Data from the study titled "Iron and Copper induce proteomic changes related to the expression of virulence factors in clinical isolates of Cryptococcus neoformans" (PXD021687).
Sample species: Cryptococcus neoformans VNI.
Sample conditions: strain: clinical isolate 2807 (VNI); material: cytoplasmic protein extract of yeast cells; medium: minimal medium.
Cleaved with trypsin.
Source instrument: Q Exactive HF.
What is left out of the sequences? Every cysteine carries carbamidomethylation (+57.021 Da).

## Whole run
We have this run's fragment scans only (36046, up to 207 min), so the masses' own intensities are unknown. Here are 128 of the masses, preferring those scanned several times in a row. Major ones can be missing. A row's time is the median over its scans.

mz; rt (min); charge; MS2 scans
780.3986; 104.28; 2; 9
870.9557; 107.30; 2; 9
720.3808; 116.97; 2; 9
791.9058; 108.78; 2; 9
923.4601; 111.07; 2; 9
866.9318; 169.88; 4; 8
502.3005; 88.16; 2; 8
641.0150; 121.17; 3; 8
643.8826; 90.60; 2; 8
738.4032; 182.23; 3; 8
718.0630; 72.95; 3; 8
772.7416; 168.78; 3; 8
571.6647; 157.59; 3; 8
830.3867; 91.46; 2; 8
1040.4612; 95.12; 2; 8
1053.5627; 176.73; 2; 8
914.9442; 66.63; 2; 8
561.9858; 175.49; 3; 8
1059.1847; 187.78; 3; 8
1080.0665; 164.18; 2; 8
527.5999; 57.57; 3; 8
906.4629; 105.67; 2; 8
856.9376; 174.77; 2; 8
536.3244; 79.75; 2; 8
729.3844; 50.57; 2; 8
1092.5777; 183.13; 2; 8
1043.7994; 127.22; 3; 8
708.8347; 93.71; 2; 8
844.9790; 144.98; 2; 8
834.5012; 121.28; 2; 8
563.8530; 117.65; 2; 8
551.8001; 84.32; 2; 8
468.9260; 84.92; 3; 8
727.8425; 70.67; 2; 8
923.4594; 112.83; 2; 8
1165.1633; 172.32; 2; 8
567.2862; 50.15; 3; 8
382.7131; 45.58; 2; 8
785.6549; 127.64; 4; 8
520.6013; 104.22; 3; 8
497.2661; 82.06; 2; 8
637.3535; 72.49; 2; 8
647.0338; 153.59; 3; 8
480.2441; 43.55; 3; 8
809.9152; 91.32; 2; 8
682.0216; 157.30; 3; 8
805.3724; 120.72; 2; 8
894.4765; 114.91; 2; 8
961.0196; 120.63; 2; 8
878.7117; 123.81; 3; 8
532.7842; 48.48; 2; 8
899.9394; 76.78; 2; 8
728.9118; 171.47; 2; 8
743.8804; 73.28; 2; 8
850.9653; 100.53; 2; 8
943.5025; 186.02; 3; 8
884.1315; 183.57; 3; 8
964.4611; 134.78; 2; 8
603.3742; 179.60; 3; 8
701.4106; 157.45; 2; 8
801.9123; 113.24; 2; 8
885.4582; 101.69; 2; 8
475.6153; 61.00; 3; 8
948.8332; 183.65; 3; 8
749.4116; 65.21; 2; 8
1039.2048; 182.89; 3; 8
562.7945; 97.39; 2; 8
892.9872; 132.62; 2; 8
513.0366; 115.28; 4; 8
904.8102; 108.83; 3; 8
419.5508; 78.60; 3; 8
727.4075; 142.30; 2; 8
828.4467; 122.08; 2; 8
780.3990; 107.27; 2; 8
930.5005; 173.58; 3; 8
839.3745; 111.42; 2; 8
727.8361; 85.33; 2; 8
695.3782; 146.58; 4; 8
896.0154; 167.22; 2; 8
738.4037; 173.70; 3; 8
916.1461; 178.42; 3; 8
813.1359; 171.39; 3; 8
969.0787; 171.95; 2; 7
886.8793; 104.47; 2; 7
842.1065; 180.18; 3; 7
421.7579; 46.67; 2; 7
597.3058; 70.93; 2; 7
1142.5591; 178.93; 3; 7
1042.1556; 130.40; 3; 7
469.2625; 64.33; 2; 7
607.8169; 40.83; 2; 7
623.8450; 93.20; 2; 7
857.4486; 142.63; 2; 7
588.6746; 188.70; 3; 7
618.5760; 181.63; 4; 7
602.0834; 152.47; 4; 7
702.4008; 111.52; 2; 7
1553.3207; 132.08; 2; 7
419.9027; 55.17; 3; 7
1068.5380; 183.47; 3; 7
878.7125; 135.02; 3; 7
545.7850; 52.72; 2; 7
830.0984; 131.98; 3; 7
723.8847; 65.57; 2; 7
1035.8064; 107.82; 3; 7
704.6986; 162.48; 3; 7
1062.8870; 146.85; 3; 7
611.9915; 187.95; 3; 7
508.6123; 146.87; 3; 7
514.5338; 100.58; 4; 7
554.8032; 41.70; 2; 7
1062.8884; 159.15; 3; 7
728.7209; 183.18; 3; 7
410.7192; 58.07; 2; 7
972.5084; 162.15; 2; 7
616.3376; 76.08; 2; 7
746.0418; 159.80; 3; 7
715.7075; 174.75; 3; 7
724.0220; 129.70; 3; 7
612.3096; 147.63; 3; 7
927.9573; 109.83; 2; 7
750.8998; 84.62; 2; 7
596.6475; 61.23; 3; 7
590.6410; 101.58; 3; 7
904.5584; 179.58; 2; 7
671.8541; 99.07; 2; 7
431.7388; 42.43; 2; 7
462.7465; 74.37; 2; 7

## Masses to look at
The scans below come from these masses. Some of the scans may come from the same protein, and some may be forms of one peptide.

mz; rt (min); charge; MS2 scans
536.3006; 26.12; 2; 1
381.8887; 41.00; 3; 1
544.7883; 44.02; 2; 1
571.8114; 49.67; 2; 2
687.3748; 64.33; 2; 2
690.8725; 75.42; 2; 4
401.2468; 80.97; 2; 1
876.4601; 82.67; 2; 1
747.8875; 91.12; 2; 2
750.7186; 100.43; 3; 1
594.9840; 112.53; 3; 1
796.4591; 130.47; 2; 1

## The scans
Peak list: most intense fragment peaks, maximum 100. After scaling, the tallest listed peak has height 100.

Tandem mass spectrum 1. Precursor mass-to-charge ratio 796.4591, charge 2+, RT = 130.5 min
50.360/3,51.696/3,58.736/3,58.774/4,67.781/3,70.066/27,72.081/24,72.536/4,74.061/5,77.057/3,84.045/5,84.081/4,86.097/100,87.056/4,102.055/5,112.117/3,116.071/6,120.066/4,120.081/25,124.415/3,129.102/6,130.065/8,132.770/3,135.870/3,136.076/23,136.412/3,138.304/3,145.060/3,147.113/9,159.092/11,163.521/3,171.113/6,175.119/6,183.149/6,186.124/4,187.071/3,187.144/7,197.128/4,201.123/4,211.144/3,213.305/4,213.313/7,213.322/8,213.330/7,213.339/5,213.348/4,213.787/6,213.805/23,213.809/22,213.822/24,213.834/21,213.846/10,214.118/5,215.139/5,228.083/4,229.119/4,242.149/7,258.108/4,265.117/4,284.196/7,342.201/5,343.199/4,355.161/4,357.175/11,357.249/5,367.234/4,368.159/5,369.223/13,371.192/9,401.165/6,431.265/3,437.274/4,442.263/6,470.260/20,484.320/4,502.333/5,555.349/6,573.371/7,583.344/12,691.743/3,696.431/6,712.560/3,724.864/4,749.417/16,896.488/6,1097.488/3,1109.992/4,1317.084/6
Identified fragments: 147.113 (y1 +K); 749.417 (y7); 896.488 (y8 +F); 171.113 (b2 +LG); 242.149 (b3 +A); 371.192 (b4 +E); 470.260 (b5 +V); 583.344 (b6 +L); 696.431 (b7 +L); 129.102 (y1-H2O); 343.199 (a4); 442.263 (a5); 555.349 (a6); 258.108 (GAE internal); 342.201 (EVL internal); 357.175 (GAEV internal); 70.066 (Imm-P); 72.081 (Imm-V); 74.061 (Imm-T); 84.045 (Imm-E-H2O); 84.081 (Imm-K-NH3); 86.097 (Imm-L/I); 102.055 (Imm-E); 120.081 (Imm-F)
Ranking: {"LGAEVLLFPSAFTVK": "very high"}

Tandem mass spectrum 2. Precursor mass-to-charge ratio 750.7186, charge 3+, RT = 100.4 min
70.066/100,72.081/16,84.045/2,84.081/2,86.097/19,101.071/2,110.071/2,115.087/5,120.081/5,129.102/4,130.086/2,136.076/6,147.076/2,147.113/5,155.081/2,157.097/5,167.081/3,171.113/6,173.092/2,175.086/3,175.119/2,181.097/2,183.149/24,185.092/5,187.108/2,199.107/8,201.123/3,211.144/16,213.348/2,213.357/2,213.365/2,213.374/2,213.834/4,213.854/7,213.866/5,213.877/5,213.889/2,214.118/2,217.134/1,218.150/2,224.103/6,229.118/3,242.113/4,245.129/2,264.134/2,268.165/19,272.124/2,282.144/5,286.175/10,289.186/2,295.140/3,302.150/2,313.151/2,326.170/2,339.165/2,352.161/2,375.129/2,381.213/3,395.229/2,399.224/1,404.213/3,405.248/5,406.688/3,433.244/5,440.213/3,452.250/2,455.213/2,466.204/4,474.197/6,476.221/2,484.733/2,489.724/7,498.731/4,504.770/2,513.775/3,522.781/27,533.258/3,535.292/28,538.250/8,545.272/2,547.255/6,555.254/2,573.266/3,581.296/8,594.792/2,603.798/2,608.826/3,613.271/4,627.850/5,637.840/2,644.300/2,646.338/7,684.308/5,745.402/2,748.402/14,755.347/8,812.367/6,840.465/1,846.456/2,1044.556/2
Identified fragments: 147.113 (y1 +K); 218.150 (y2 +A); 289.186 (y3 +A); 404.213 (y4 +D); 533.258 (y5 +E); 646.338 (y6 +L); 745.402 (y7 +V); 846.456 (y8 +T); 1044.556 (y10 +PT); 522.781 (y10²⁺); 627.850 (y12²⁺ +PL); 748.402 (y15²⁺ +GPS); 352.161 (b3 +DVH); 466.204 (b4 +N); 613.271 (b5 +F); 684.308 (b6 +A); 755.347 (b7 +A); 812.367 (b8 +G); 406.688 (b8²⁺); 455.213 (b9²⁺ +P); 498.731 (b10²⁺ +S); 547.255 (b11²⁺ +P); 603.798 (b12²⁺ +L); 129.102 (y1-H2O); 130.086 (y1-NH3); 201.123 (y2-NH3); 513.775 (y10-H2O²⁺); 489.724 (b10-H2O²⁺); 538.250 (b11-H2O²⁺); 594.792 (b12-H2O²⁺); 187.108 (a2); 155.081 (GP internal); 157.097 (PS-CO internal); 167.081 (PS-H2O internal); 171.113 (PT-CO internal); 181.097 (PT-H2O internal); 183.149 (PL-CO internal); 185.092 (PS internal); 199.107 (PT internal); 211.144 (PL internal); 224.103 (GPS-H2O internal); 242.113 (GPS internal); 264.134 (PSP-H2O internal); 282.144 (PSP internal); 313.151 (AGPS internal); 339.165 (GPSP internal); 395.229 (PSPL internal); 399.224 (PTTV internal); 70.066 (Imm-P); 72.081 (Imm-V); 84.045 (Imm-E-H2O); 84.081 (Imm-K-NH3); 86.097 (Imm-L/I); 110.071 (Imm-H); 120.081 (Imm-F)
Ranking: {"DVHNFAAGPSPLPTTVLEDAAK": "very high"}

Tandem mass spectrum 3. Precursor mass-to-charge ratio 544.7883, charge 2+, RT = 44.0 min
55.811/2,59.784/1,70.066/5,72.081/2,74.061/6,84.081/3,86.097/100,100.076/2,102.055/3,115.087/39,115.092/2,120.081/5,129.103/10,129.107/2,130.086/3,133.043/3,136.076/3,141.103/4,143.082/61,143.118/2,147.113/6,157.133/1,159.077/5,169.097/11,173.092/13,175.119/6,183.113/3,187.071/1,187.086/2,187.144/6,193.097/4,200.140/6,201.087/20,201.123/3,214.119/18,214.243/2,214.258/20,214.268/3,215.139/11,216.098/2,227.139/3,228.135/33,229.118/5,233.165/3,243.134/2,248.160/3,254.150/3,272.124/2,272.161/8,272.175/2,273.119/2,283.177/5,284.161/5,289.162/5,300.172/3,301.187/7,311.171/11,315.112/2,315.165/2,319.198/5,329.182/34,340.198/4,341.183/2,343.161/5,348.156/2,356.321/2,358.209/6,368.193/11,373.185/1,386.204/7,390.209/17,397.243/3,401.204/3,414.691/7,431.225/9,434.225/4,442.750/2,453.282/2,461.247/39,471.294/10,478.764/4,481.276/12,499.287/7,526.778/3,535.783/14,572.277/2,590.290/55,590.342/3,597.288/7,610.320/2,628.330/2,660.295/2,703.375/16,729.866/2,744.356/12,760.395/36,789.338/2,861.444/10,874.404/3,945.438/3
Identified fragments: 175.119 (y1 +R); 289.162 (y2 +N); 390.209 (y3 +T); 461.247 (y4 +A); 590.290 (y5 +E); 703.375 (y6 +L); 760.395 (y7 +G); 861.444 (y8 +T); 431.225 (y8²⁺); 228.135 (b3 +GGL); 329.182 (b4 +T); 386.204 (b5 +G); 499.287 (b6 +L); 628.330 (b7 +E); 373.185 (y3-NH3); 572.277 (y5-H2O); 478.764 (y9-H2O²⁺); 311.171 (b4-H2O); 368.193 (b5-H2O); 481.276 (b6-H2O); 610.320 (b7-H2O); 200.140 (a3); 301.187 (a4); 358.209 (a5); 471.294 (a6); 535.783 (parent-H2O²⁺); 159.077 (TG internal); 173.092 (AT internal); 187.144 (LT-CO internal); 201.087 (EA internal); 215.139 (LT internal); 216.098 (TN internal); 243.134 (LE internal); 254.150 (GLT-H2O internal); 272.161 (GLT internal); 401.204 (TGLE internal); 74.061 (Imm-T); 86.097 (Imm-L/I); 102.055 (Imm-E)
Ranking: {"GGLTGLEATNR": "very high"}
Looks chimeric with: AAAEFYDATK (2+, m/z 543.76): 143.082 (b2); 147.113 (y1); 214.119 (b3); 248.160 (y2); 319.198 (y3); 343.161 (b4); 434.225 (y4); 597.288 (y5); 744.356 (y6)

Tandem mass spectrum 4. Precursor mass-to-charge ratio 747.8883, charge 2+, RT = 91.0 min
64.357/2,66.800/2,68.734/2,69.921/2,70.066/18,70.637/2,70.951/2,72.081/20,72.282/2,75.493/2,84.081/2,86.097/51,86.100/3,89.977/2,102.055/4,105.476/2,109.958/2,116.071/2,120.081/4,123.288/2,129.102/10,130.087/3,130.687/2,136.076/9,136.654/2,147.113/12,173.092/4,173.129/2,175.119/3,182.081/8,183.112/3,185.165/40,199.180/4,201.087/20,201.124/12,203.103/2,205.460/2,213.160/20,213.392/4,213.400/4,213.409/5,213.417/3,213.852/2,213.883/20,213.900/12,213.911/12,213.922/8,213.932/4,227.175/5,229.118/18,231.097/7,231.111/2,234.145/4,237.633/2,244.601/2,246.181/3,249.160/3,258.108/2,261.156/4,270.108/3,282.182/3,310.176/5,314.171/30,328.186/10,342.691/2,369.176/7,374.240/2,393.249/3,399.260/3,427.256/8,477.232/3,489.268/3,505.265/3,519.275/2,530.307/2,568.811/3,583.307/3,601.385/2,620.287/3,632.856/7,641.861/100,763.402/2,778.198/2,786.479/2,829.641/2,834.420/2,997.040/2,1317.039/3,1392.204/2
Identified fragments: 147.113 (y1 +K); 234.145 (y2 +S); 505.265 (y5 +AAE); 620.287 (y6 +D); 834.420 (y8 +TL); 201.087 (b2 +AE); 314.171 (b3 +L); 427.256 (b4 +L); 129.102 (y1-H2O); 130.087 (y1-NH3); 173.092 (a2); 399.260 (a4); 258.108 (DAA internal); 84.081 (Imm-K-NH3); 86.097 (Imm-L/I); 102.055 (Imm-E); 136.076 (Imm-Y)
Ranking: {"AELLYATLDAAESK": "very high"}

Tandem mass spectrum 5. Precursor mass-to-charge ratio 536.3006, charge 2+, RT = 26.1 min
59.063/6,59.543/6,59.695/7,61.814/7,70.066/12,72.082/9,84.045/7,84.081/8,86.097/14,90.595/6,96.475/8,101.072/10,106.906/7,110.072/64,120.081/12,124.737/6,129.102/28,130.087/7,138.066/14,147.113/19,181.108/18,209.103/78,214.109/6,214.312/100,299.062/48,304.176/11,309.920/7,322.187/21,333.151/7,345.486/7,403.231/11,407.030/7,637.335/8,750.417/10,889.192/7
Identified fragments: 147.113 (y1 +K); 403.231 (y4 +GAQ); 637.335 (y6 +YA); 750.417 (y7 +I); 209.103 (b2 +HA); 322.187 (b3 +I); 129.102 (y1-H2O); 130.087 (y1-NH3); 304.176 (b3-H2O); 181.108 (a2); 84.045 (Imm-Q-NH3); 84.081 (Imm-K-NH3); 86.097 (Imm-L/I); 101.072 (Imm-Q); 110.072 (Imm-H)
Ranking: {"HAIIYAGAQK": "very high"}

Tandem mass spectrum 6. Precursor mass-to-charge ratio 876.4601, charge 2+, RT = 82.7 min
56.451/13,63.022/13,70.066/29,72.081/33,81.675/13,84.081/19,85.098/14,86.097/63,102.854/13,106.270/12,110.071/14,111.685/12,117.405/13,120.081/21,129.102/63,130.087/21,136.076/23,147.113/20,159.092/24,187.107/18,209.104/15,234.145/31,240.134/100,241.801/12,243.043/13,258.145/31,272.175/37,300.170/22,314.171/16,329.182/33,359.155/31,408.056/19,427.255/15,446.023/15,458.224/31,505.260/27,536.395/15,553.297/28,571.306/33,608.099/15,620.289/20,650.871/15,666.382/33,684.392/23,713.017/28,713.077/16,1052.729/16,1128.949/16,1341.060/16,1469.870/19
Relative to scan 4, the neutral mass is about 257.14 Da heavier. Recurring here: that scan's y1, y2, y5 and y6. Moved by the same mass: that scan's b2 to 458.224 (b4 here), b3 to 571.306 (b5 here), b4 to 684.392 (b6 here).
Identified fragments: 147.113 (y1 +K); 234.145 (y2 +S); 505.260 (y5 +AAE); 620.289 (y6 +D); 258.145 (b2 +EK); 329.182 (b3 +A); 458.224 (b4 +E); 571.306 (b5 +L); 684.392 (b6 +L); 129.102 (y1-H2O); 130.087 (y1-NH3); 240.134 (b2-H2O); 553.297 (b5-H2O); 666.382 (b6-H2O); 314.171 (AEL internal); 359.155 (AAES internal); 427.255 (AELL internal); 84.081 (Imm-K-NH3); 86.097 (Imm-L/I); 136.076 (Imm-Y)
Ranking: {"EKAELLYATLDAAESK": "very high"}

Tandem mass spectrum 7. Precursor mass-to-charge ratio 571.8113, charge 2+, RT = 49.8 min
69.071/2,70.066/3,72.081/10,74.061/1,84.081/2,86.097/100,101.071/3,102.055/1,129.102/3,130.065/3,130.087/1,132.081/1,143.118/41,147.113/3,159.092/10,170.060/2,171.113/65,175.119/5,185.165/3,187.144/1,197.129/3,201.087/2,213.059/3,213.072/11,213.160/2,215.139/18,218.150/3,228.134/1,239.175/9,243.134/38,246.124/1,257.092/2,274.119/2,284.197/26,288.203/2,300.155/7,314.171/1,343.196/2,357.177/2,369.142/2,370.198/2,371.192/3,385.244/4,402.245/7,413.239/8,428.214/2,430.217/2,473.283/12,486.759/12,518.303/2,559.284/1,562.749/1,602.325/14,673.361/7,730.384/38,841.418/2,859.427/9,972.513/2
Identified fragments: 175.119 (y1 +R); 288.203 (y2 +L); 402.245 (y3 +N); 473.283 (y4 +A); 602.325 (y5 +E); 673.361 (y6 +A); 730.384 (y7 +G); 859.427 (y8 +E); 430.217 (y8²⁺); 972.513 (y9 +I); 486.759 (y9²⁺); 171.113 (b2 +AV); 284.197 (b3 +I); 413.239 (b4 +E); 841.418 (y8-H2O); 143.118 (a2); 385.244 (a4); 185.165 (VI-CO internal); 201.087 (AE internal); 213.160 (VI internal); 215.139 (IE-CO internal); 228.134 (NL internal); 243.134 (IE internal); 300.155 (IEG internal); 371.192 (IEGA internal); 428.214 (EANL internal); 72.081 (Imm-V); 86.097 (Imm-L/I); 102.055 (Imm-E)
Ranking: {"AVIEGAEANLR": "very high"}

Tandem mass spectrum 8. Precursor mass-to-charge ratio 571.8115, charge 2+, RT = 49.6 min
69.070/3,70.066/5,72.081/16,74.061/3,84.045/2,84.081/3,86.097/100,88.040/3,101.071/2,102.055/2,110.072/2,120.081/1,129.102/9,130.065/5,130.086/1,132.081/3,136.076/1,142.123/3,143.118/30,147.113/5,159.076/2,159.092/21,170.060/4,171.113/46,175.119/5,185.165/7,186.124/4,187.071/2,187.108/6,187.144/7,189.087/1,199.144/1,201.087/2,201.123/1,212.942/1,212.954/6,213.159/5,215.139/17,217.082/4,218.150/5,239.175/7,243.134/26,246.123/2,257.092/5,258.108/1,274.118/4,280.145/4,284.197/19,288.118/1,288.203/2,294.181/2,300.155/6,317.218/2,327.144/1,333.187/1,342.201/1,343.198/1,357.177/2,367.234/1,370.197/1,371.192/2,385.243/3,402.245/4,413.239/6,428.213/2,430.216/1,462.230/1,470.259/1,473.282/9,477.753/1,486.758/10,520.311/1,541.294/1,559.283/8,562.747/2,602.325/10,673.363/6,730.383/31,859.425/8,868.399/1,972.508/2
Same precursor as scan 7 and at about the same time. Recurring here: scan 7's y4, y5, y6, y7, y8, y8²⁺, y9 and y9²⁺.
Identified fragments: 175.119 (y1 +R); 288.203 (y2 +L); 402.245 (y3 +N); 473.282 (y4 +A); 602.325 (y5 +E); 673.363 (y6 +A); 730.383 (y7 +G); 859.425 (y8 +E); 430.216 (y8²⁺); 972.508 (y9 +I); 486.758 (y9²⁺); 171.113 (b2 +AV); 284.197 (b3 +I); 413.239 (b4 +E); 470.259 (b5 +G); 541.294 (b6 +A); 477.753 (y9-H2O²⁺); 143.118 (a2); 385.243 (a4); 159.076 (EG-CO internal); 185.165 (VI-CO internal); 187.071 (EG internal); 201.087 (AE internal); 213.159 (VI internal); 215.139 (IE-CO internal); 243.134 (IE internal); 258.108 (EGA internal); 300.155 (IEG internal); 342.201 (VIE internal); 371.192 (IEGA internal); 428.213 (EANL internal); 72.081 (Imm-V); 84.045 (Imm-E-H2O); 86.097 (Imm-L/I); 102.055 (Imm-E)
Ranking: {"AVIEGAEANLR": "very high"}

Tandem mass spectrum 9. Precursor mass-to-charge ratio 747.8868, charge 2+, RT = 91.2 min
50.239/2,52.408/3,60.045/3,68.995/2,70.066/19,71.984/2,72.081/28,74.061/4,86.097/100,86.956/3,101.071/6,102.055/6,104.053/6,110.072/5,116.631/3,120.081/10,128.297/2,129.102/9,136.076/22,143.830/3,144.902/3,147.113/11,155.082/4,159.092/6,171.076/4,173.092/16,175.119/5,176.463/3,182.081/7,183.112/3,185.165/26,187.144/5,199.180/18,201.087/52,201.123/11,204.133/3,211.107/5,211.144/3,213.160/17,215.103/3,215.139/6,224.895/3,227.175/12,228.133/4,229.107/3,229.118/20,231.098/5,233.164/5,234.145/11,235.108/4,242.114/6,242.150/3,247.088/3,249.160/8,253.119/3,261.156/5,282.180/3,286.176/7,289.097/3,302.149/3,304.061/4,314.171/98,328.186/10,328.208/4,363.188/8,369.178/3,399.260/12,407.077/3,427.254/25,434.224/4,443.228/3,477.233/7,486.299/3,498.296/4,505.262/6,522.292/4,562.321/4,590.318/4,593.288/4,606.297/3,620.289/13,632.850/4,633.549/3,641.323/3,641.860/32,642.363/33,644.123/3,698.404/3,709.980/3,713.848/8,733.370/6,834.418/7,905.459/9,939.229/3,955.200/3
Same precursor as scan 4 and at about the same time. The peaks in common include that scan's b2, b3, b4, y1, y2, y5, y6 and y8.
Identified fragments: 147.113 (y1 +K); 234.145 (y2 +S); 363.188 (y3 +E); 434.224 (y4 +A); 505.262 (y5 +A); 620.289 (y6 +D); 733.370 (y7 +L); 834.418 (y8 +T); 905.459 (y9 +A); 201.087 (b2 +AE); 314.171 (b3 +L); 427.254 (b4 +L); 590.318 (b5 +Y); 129.102 (y1-H2O); 173.092 (a2); 286.176 (a3); 399.260 (a4); 562.321 (a5); 187.144 (TL-CO internal); 199.180 (LL-CO internal); 201.123 (LD-CO internal); 215.139 (TL internal); 227.175 (LL internal); 229.118 (LD internal); 235.108 (YA internal); 60.045 (Imm-S); 74.061 (Imm-T); 86.097 (Imm-L/I); 102.055 (Imm-E); 136.076 (Imm-Y)
Ranking: {"AELLYATLDAAESK": "very high"}

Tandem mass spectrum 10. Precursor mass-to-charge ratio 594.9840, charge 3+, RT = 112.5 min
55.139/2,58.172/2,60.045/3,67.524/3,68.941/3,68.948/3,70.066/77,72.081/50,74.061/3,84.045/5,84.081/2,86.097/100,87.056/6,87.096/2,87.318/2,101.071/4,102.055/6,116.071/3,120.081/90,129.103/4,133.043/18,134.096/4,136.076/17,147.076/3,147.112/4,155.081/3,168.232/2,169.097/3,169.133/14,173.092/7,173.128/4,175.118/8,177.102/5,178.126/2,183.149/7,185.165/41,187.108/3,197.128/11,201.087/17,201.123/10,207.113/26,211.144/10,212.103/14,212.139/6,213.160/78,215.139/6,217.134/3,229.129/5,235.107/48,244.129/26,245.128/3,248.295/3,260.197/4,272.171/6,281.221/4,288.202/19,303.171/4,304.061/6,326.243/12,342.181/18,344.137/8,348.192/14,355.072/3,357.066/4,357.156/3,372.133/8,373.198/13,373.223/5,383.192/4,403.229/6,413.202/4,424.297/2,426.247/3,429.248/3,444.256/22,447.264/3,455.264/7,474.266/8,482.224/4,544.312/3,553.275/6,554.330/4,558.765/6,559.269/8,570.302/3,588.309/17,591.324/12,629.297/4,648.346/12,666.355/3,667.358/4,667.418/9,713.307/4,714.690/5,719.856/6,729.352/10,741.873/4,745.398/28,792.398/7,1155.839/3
Identified fragments: 175.118 (y1 +R); 272.171 (y2 +P); 373.223 (y3 +T); 444.256 (y4 +A); 591.324 (y5 +F); 648.346 (y6 +G); 745.398 (y7 +P); 558.765 (y10²⁺ +PNC); 729.352 (y13²⁺ +PPF); 213.160 (b2 +LV); 326.243 (b3 +L); 667.418 (b6 +PPF); 426.247 (y4-H2O); 185.165 (a2); 155.081 (PG internal); 173.092 (AT internal); 183.149 (LP-CO internal); 211.144 (LP internal); 212.103 (PN internal); 217.134 (PF-CO internal); 245.128 (PF internal); 342.181 (PPF internal); 372.133 (PNC internal); 455.264 (LPPF internal); 553.275 (PPFPN internal); 713.307 (PPFPNC internal); 70.066 (Imm-P); 72.081 (Imm-V); 74.061 (Imm-T); 86.097 (Imm-L/I); 87.056 (Imm-N); 120.081 (Imm-F); 133.043 (Imm-C(cam)); 559.269 (y10²⁺ isotope)
Ranking: {"LVLPPFPNCPGFATPR": "very high"}
Looks chimeric with: AYLPVSESFGFNADLR (3+, m/z 595.96): 235.107 (b2); 288.202 (y2); 348.192 (b3); 403.229 (y3); 474.266 (y4); 544.312 (b5); 588.309 (y5); 792.398 (y7)

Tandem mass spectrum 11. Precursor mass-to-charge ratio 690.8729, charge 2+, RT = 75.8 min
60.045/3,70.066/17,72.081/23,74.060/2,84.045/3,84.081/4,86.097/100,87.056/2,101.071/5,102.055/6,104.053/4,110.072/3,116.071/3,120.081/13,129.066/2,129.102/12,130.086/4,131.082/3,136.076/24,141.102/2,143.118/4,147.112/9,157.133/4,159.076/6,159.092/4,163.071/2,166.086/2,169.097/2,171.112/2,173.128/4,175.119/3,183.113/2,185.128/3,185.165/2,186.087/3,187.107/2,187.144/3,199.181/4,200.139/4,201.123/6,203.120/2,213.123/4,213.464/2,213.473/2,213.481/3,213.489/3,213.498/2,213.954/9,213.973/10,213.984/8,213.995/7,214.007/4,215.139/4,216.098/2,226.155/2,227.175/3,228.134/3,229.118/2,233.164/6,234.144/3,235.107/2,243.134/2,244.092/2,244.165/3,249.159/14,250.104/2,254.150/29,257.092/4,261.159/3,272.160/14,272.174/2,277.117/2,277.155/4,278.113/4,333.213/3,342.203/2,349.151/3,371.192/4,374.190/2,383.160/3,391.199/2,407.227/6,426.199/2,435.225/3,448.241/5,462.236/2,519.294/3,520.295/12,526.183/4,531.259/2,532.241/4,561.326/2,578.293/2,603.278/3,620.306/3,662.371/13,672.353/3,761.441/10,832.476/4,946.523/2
Identified fragments: 147.112 (y1 +K); 333.213 (y3 +SV); 448.241 (y4 +D); 561.326 (y5 +I); 662.371 (y6 +T); 761.441 (y7 +V); 832.476 (y8 +A); 946.523 (y9 +N); 159.076 (b2 +AS); 272.160 (b3 +I); 435.225 (b4 +Y); 620.306 (b6 +NA); 129.102 (y1-H2O); 130.086 (y1-NH3); 254.150 (b3-H2O); 531.259 (b5-H2O); 532.241 (b5-NH3); 603.278 (b6-NH3); 131.082 (a2); 244.165 (a3); 407.227 (a4); 143.118 (AV-CO internal); 169.097 (SV-H2O internal); 171.112 (AV internal); 173.128 (SI-CO internal); 183.113 (SI-H2O internal); 186.087 (NA internal); 187.107 (SV internal); 187.144 (TI-CO internal); 201.123 (SI internal); 215.139 (TI internal); 229.118 (ID internal); 249.159 (IY-CO internal); 277.155 (IY internal); 278.113 (YN internal); 349.151 (YNA internal); 391.199 (IYN internal); 462.236 (IYNA internal); 60.045 (Imm-S); 72.081 (Imm-V); 74.060 (Imm-T); 84.081 (Imm-K-NH3); 86.097 (Imm-L/I); 87.056 (Imm-N); 136.076 (Imm-Y)
Ranking: {"ASIYNAVTIDSVK": "very high"}

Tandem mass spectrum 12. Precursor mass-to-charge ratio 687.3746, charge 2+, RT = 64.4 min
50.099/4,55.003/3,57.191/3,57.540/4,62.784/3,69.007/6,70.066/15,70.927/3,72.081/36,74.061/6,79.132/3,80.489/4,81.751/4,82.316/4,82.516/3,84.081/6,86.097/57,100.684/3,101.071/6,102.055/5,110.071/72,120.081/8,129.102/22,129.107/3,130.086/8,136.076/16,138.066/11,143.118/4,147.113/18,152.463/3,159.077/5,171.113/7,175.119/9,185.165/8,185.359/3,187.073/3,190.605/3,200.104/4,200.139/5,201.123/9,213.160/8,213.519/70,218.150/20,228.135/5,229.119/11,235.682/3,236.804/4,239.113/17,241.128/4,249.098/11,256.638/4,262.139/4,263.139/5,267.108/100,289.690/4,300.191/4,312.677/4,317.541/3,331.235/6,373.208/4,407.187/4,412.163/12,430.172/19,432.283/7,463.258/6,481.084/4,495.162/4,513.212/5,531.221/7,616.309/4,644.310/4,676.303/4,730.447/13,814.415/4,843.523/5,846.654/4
Identified fragments: 147.113 (y1 +K); 218.150 (y2 +A); 331.235 (y3 +L); 432.283 (y4 +T); 730.447 (y7 +GLQ); 843.523 (y8 +I); 267.108 (b2 +HE); 430.172 (b3 +Y); 531.221 (b4 +T); 644.310 (b5 +I); 814.415 (b7 +GL); 129.102 (y1-H2O); 130.086 (y1-NH3); 200.139 (y2-H2O); 201.123 (y2-NH3); 249.098 (b2-H2O); 412.163 (b3-H2O); 513.212 (b4-H2O); 239.113 (a2); 616.309 (a5); 143.118 (IG-CO internal); 171.113 (IG internal); 74.061 (Imm-T); 84.081 (Imm-K-NH3); 86.097 (Imm-L/I); 101.071 (Imm-Q); 102.055 (Imm-E); 110.071 (Imm-H); 136.076 (Imm-Y)
Ranking: {"HEYTIGLQTLAK": "very high"}

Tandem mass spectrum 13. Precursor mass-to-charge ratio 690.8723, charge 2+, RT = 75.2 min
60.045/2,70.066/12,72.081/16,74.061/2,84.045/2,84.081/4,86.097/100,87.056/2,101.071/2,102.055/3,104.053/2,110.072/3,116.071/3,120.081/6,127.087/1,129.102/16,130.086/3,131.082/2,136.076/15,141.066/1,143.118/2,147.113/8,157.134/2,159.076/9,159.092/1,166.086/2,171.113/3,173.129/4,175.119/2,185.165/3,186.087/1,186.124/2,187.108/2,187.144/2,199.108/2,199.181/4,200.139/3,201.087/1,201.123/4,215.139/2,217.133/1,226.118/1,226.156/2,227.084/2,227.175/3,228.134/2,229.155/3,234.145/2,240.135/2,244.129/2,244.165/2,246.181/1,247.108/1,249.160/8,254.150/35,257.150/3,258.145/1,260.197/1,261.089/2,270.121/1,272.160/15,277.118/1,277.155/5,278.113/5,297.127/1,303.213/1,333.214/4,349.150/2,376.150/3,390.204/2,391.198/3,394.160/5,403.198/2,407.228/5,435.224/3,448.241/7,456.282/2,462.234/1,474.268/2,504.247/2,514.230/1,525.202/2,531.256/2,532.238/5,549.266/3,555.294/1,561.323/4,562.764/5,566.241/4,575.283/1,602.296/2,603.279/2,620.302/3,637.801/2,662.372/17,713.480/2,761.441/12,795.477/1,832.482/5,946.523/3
The same precursor as scan 11. The peaks in common include that scan's y1, y3, y4, y5, y6, y7, y8 and y9.
Identified fragments: 147.113 (y1 +K); 246.181 (y2 +V); 333.214 (y3 +S); 448.241 (y4 +D); 561.323 (y5 +I); 662.372 (y6 +T); 761.441 (y7 +V); 832.482 (y8 +A); 946.523 (y9 +N); 555.294 (y10²⁺ +Y); 159.076 (b2 +AS); 272.160 (b3 +I); 435.224 (b4 +Y); 549.266 (b5 +N); 620.302 (b6 +A); 129.102 (y1-H2O); 130.086 (y1-NH3); 229.155 (y2-NH3); 141.066 (b2-H2O); 254.150 (b3-H2O); 531.256 (b5-H2O); 532.238 (b5-NH3); 602.296 (b6-H2O); 603.279 (b6-NH3); 131.082 (a2); 244.165 (a3); 407.228 (a4); 143.118 (AV-CO internal); 171.113 (AV internal); 173.129 (SI-CO internal); 186.087 (NA internal); 187.108 (SV internal); 187.144 (TI-CO internal); 201.123 (SI internal); 215.139 (TI internal); 249.160 (IY-CO internal); 277.155 (IY internal); 278.113 (YN internal); 349.150 (YNA internal); 391.198 (IYN internal); 462.234 (IYNA internal); 60.045 (Imm-S); 72.081 (Imm-V); 74.061 (Imm-T); 84.081 (Imm-K-NH3); 86.097 (Imm-L/I); 87.056 (Imm-N); 136.076 (Imm-Y)
Ranking: {"ASIYNAVTIDSVK": "very high"}

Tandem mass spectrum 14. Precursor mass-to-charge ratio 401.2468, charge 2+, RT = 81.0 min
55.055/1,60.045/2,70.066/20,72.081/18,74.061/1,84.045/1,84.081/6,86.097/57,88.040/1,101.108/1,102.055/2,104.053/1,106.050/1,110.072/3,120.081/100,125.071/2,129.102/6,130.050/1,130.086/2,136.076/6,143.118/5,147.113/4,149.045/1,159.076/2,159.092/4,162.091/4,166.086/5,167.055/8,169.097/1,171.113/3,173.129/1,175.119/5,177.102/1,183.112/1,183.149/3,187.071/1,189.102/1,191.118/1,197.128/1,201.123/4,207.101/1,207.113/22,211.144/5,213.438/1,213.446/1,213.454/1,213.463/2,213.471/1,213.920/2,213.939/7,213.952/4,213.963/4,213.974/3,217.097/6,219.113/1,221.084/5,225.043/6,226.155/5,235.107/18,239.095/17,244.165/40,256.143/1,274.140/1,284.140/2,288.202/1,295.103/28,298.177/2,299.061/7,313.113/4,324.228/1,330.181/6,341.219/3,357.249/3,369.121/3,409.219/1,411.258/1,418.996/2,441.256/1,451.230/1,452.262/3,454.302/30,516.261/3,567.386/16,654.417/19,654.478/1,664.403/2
Identified fragments: 147.113 (y1 +K); 244.165 (y2 +P); 357.249 (y3 +L); 454.302 (y4 +P); 567.386 (y5 +L); 654.417 (y6 +S); 235.107 (b2 +FS); 129.102 (y1-H2O); 130.086 (y1-NH3); 226.155 (y2-H2O); 217.097 (b2-H2O); 330.181 (b3-H2O); 207.113 (a2); 173.129 (SL-CO internal); 183.112 (SL-H2O internal); 183.149 (LP-CO internal); 201.123 (SL internal); 211.144 (LP internal); 298.177 (SLP internal); 324.228 (LPL internal); 411.258 (SLPL internal); 60.045 (Imm-S); 70.066 (Imm-P); 84.081 (Imm-K-NH3); 86.097 (Imm-L/I); 101.108 (Imm-K); 120.081 (Imm-F)
Ranking: {"FSLPLPK": "very high"}

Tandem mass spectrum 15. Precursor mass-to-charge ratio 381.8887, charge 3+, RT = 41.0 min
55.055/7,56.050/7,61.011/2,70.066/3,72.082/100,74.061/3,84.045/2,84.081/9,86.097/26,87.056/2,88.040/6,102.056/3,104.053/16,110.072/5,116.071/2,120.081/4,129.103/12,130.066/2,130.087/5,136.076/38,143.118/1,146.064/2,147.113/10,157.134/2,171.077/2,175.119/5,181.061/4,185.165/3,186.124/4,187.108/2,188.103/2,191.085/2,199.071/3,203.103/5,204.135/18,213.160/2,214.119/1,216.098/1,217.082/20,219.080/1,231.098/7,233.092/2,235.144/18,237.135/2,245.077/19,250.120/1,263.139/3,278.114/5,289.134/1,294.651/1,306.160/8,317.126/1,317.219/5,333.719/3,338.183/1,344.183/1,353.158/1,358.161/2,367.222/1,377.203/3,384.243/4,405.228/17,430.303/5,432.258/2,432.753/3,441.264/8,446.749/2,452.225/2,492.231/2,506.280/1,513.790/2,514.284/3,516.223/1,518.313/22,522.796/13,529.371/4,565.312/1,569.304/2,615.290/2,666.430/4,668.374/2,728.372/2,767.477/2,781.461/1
Identified fragments: 147.113 (y1 +K); 74.061 (y1²⁺); 204.135 (y2 +G); 317.219 (y3 +I); 430.303 (y4 +L); 529.371 (y5 +V); 666.430 (y6 +H); 333.719 (y6²⁺); 767.477 (y7 +T); 384.243 (y7²⁺); 441.264 (y8²⁺ +N); 522.796 (y9²⁺ +Y); 263.139 (b2 +VY); 615.290 (b5 +NTH); 129.103 (y1-H2O); 130.087 (y1-NH3); 186.124 (y2-H2O); 187.108 (y2-NH3); 432.258 (y8-H2O²⁺); 432.753 (y8-NH3²⁺); 513.790 (y9-H2O²⁺); 514.284 (y9-NH3²⁺); 235.144 (a2); 185.165 (VL-CO internal); 188.103 (NT-CO internal); 213.160 (VL internal); 216.098 (NT internal); 237.135 (HV internal); 250.120 (YN-CO internal); 278.114 (YN internal); 338.183 (THV internal); 353.158 (NTH internal); 452.225 (NTHV internal); 516.223 (YNTH internal); 72.082 (Imm-V); 84.081 (Imm-K-NH3); 86.097 (Imm-L/I); 87.056 (Imm-N); 110.072 (Imm-H); 136.076 (Imm-Y)
Ranking: {"VYNTHVLIGK": "very high"}

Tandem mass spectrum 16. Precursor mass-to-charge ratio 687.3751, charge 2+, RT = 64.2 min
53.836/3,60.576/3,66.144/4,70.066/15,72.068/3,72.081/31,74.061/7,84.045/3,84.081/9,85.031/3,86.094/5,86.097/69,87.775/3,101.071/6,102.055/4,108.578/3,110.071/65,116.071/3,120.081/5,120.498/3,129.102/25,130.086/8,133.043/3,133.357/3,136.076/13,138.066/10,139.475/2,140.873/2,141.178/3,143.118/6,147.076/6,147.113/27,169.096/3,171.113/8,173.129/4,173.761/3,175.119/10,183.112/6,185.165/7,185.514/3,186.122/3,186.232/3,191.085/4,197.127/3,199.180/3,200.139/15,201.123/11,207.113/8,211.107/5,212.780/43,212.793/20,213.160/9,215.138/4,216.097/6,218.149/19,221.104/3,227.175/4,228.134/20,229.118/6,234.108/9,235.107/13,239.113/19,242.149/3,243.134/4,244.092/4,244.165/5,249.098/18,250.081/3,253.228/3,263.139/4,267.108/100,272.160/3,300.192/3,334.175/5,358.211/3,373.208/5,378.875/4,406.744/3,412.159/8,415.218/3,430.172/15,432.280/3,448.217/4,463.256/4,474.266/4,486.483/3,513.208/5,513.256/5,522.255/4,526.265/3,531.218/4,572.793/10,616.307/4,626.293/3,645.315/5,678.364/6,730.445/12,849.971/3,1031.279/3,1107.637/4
The same precursor as scan 12 and at about the same time. Shared peaks include scan 12's b2, b3, b4, y1, y2, y4 and y7.
Identified fragments: 147.113 (y1 +K); 218.149 (y2 +A); 432.280 (y4 +TL); 730.445 (y7 +GLQ); 1107.637 (y10 +YTI); 267.108 (b2 +HE); 430.172 (b3 +Y); 531.218 (b4 +T); 522.255 (b9²⁺); 129.102 (y1-H2O); 130.086 (y1-NH3); 200.139 (y2-H2O); 201.123 (y2-NH3); 249.098 (b2-H2O); 412.159 (b3-H2O); 513.208 (b4-H2O); 626.293 (b5-H2O); 513.256 (b9-H2O²⁺); 239.113 (a2); 678.364 (parent-H2O²⁺); 143.118 (IG-CO internal); 171.113 (IG internal); 197.127 (TI-H2O internal); 215.138 (TI internal); 242.149 (LQ internal); 272.160 (TIG internal); 74.061 (Imm-T); 84.045 (Imm-E-H2O); 84.081 (Imm-K-NH3); 86.097 (Imm-L/I); 101.071 (Imm-Q); 102.055 (Imm-E); 110.071 (Imm-H); 136.076 (Imm-Y)
Ranking: {"HEYTIGLQTLAK": "very high"}

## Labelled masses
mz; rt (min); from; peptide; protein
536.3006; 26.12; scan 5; HAIIYAGAQK; phosphoserine transaminase (J9VZE5)
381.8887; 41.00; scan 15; VYNTHVLIGK; Nit protein 1 (J9VLI0)
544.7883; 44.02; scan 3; GGLTGLEATNR; phosphoserine transaminase (J9VZE5)
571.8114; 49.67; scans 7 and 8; AVIEGAEANLR; phosphoserine transaminase (J9VZE5)
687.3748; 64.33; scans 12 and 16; HEYTIGLQTLAK; Nit protein 1 (J9VLI0)
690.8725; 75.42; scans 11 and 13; ASIYNAVTIDSVK; phosphoserine transaminase (J9VZE5)
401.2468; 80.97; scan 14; FSLPLPK; Nit protein 1 (J9VLI0)
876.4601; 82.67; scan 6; EKAELLYATLDAAESK; phosphoserine transaminase (J9VZE5)
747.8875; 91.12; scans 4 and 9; AELLYATLDAAESK; phosphoserine transaminase (J9VZE5)
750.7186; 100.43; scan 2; DVHNFAAGPSPLPTTVLEDAAK; phosphoserine transaminase (J9VZE5)
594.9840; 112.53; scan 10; LVLPPFPNCPGFATPR; phosphoserine transaminase (J9VZE5)
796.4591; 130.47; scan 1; LGAEVLLFPSAFTVK; Nit protein 1 (J9VLI0)

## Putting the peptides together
- Scans 1, 12, 14, 15 and 16: 4 peptides of Nit protein 1 (CNAG_03924, J9VLI0). These scans cover residues 98-116, 138-147 and 225-239 of its 355 residues.
- Scans 2, 3, 4, 5, 6, 7, 8, 9, 10, 11 and 13: 8 peptides of phosphoserine transaminase (CNAG_05398, J9VZE5). These scans cover residues 6-27, 51-61, 129-144, 227-236, 307-333 and 387-399 of its 411 residues.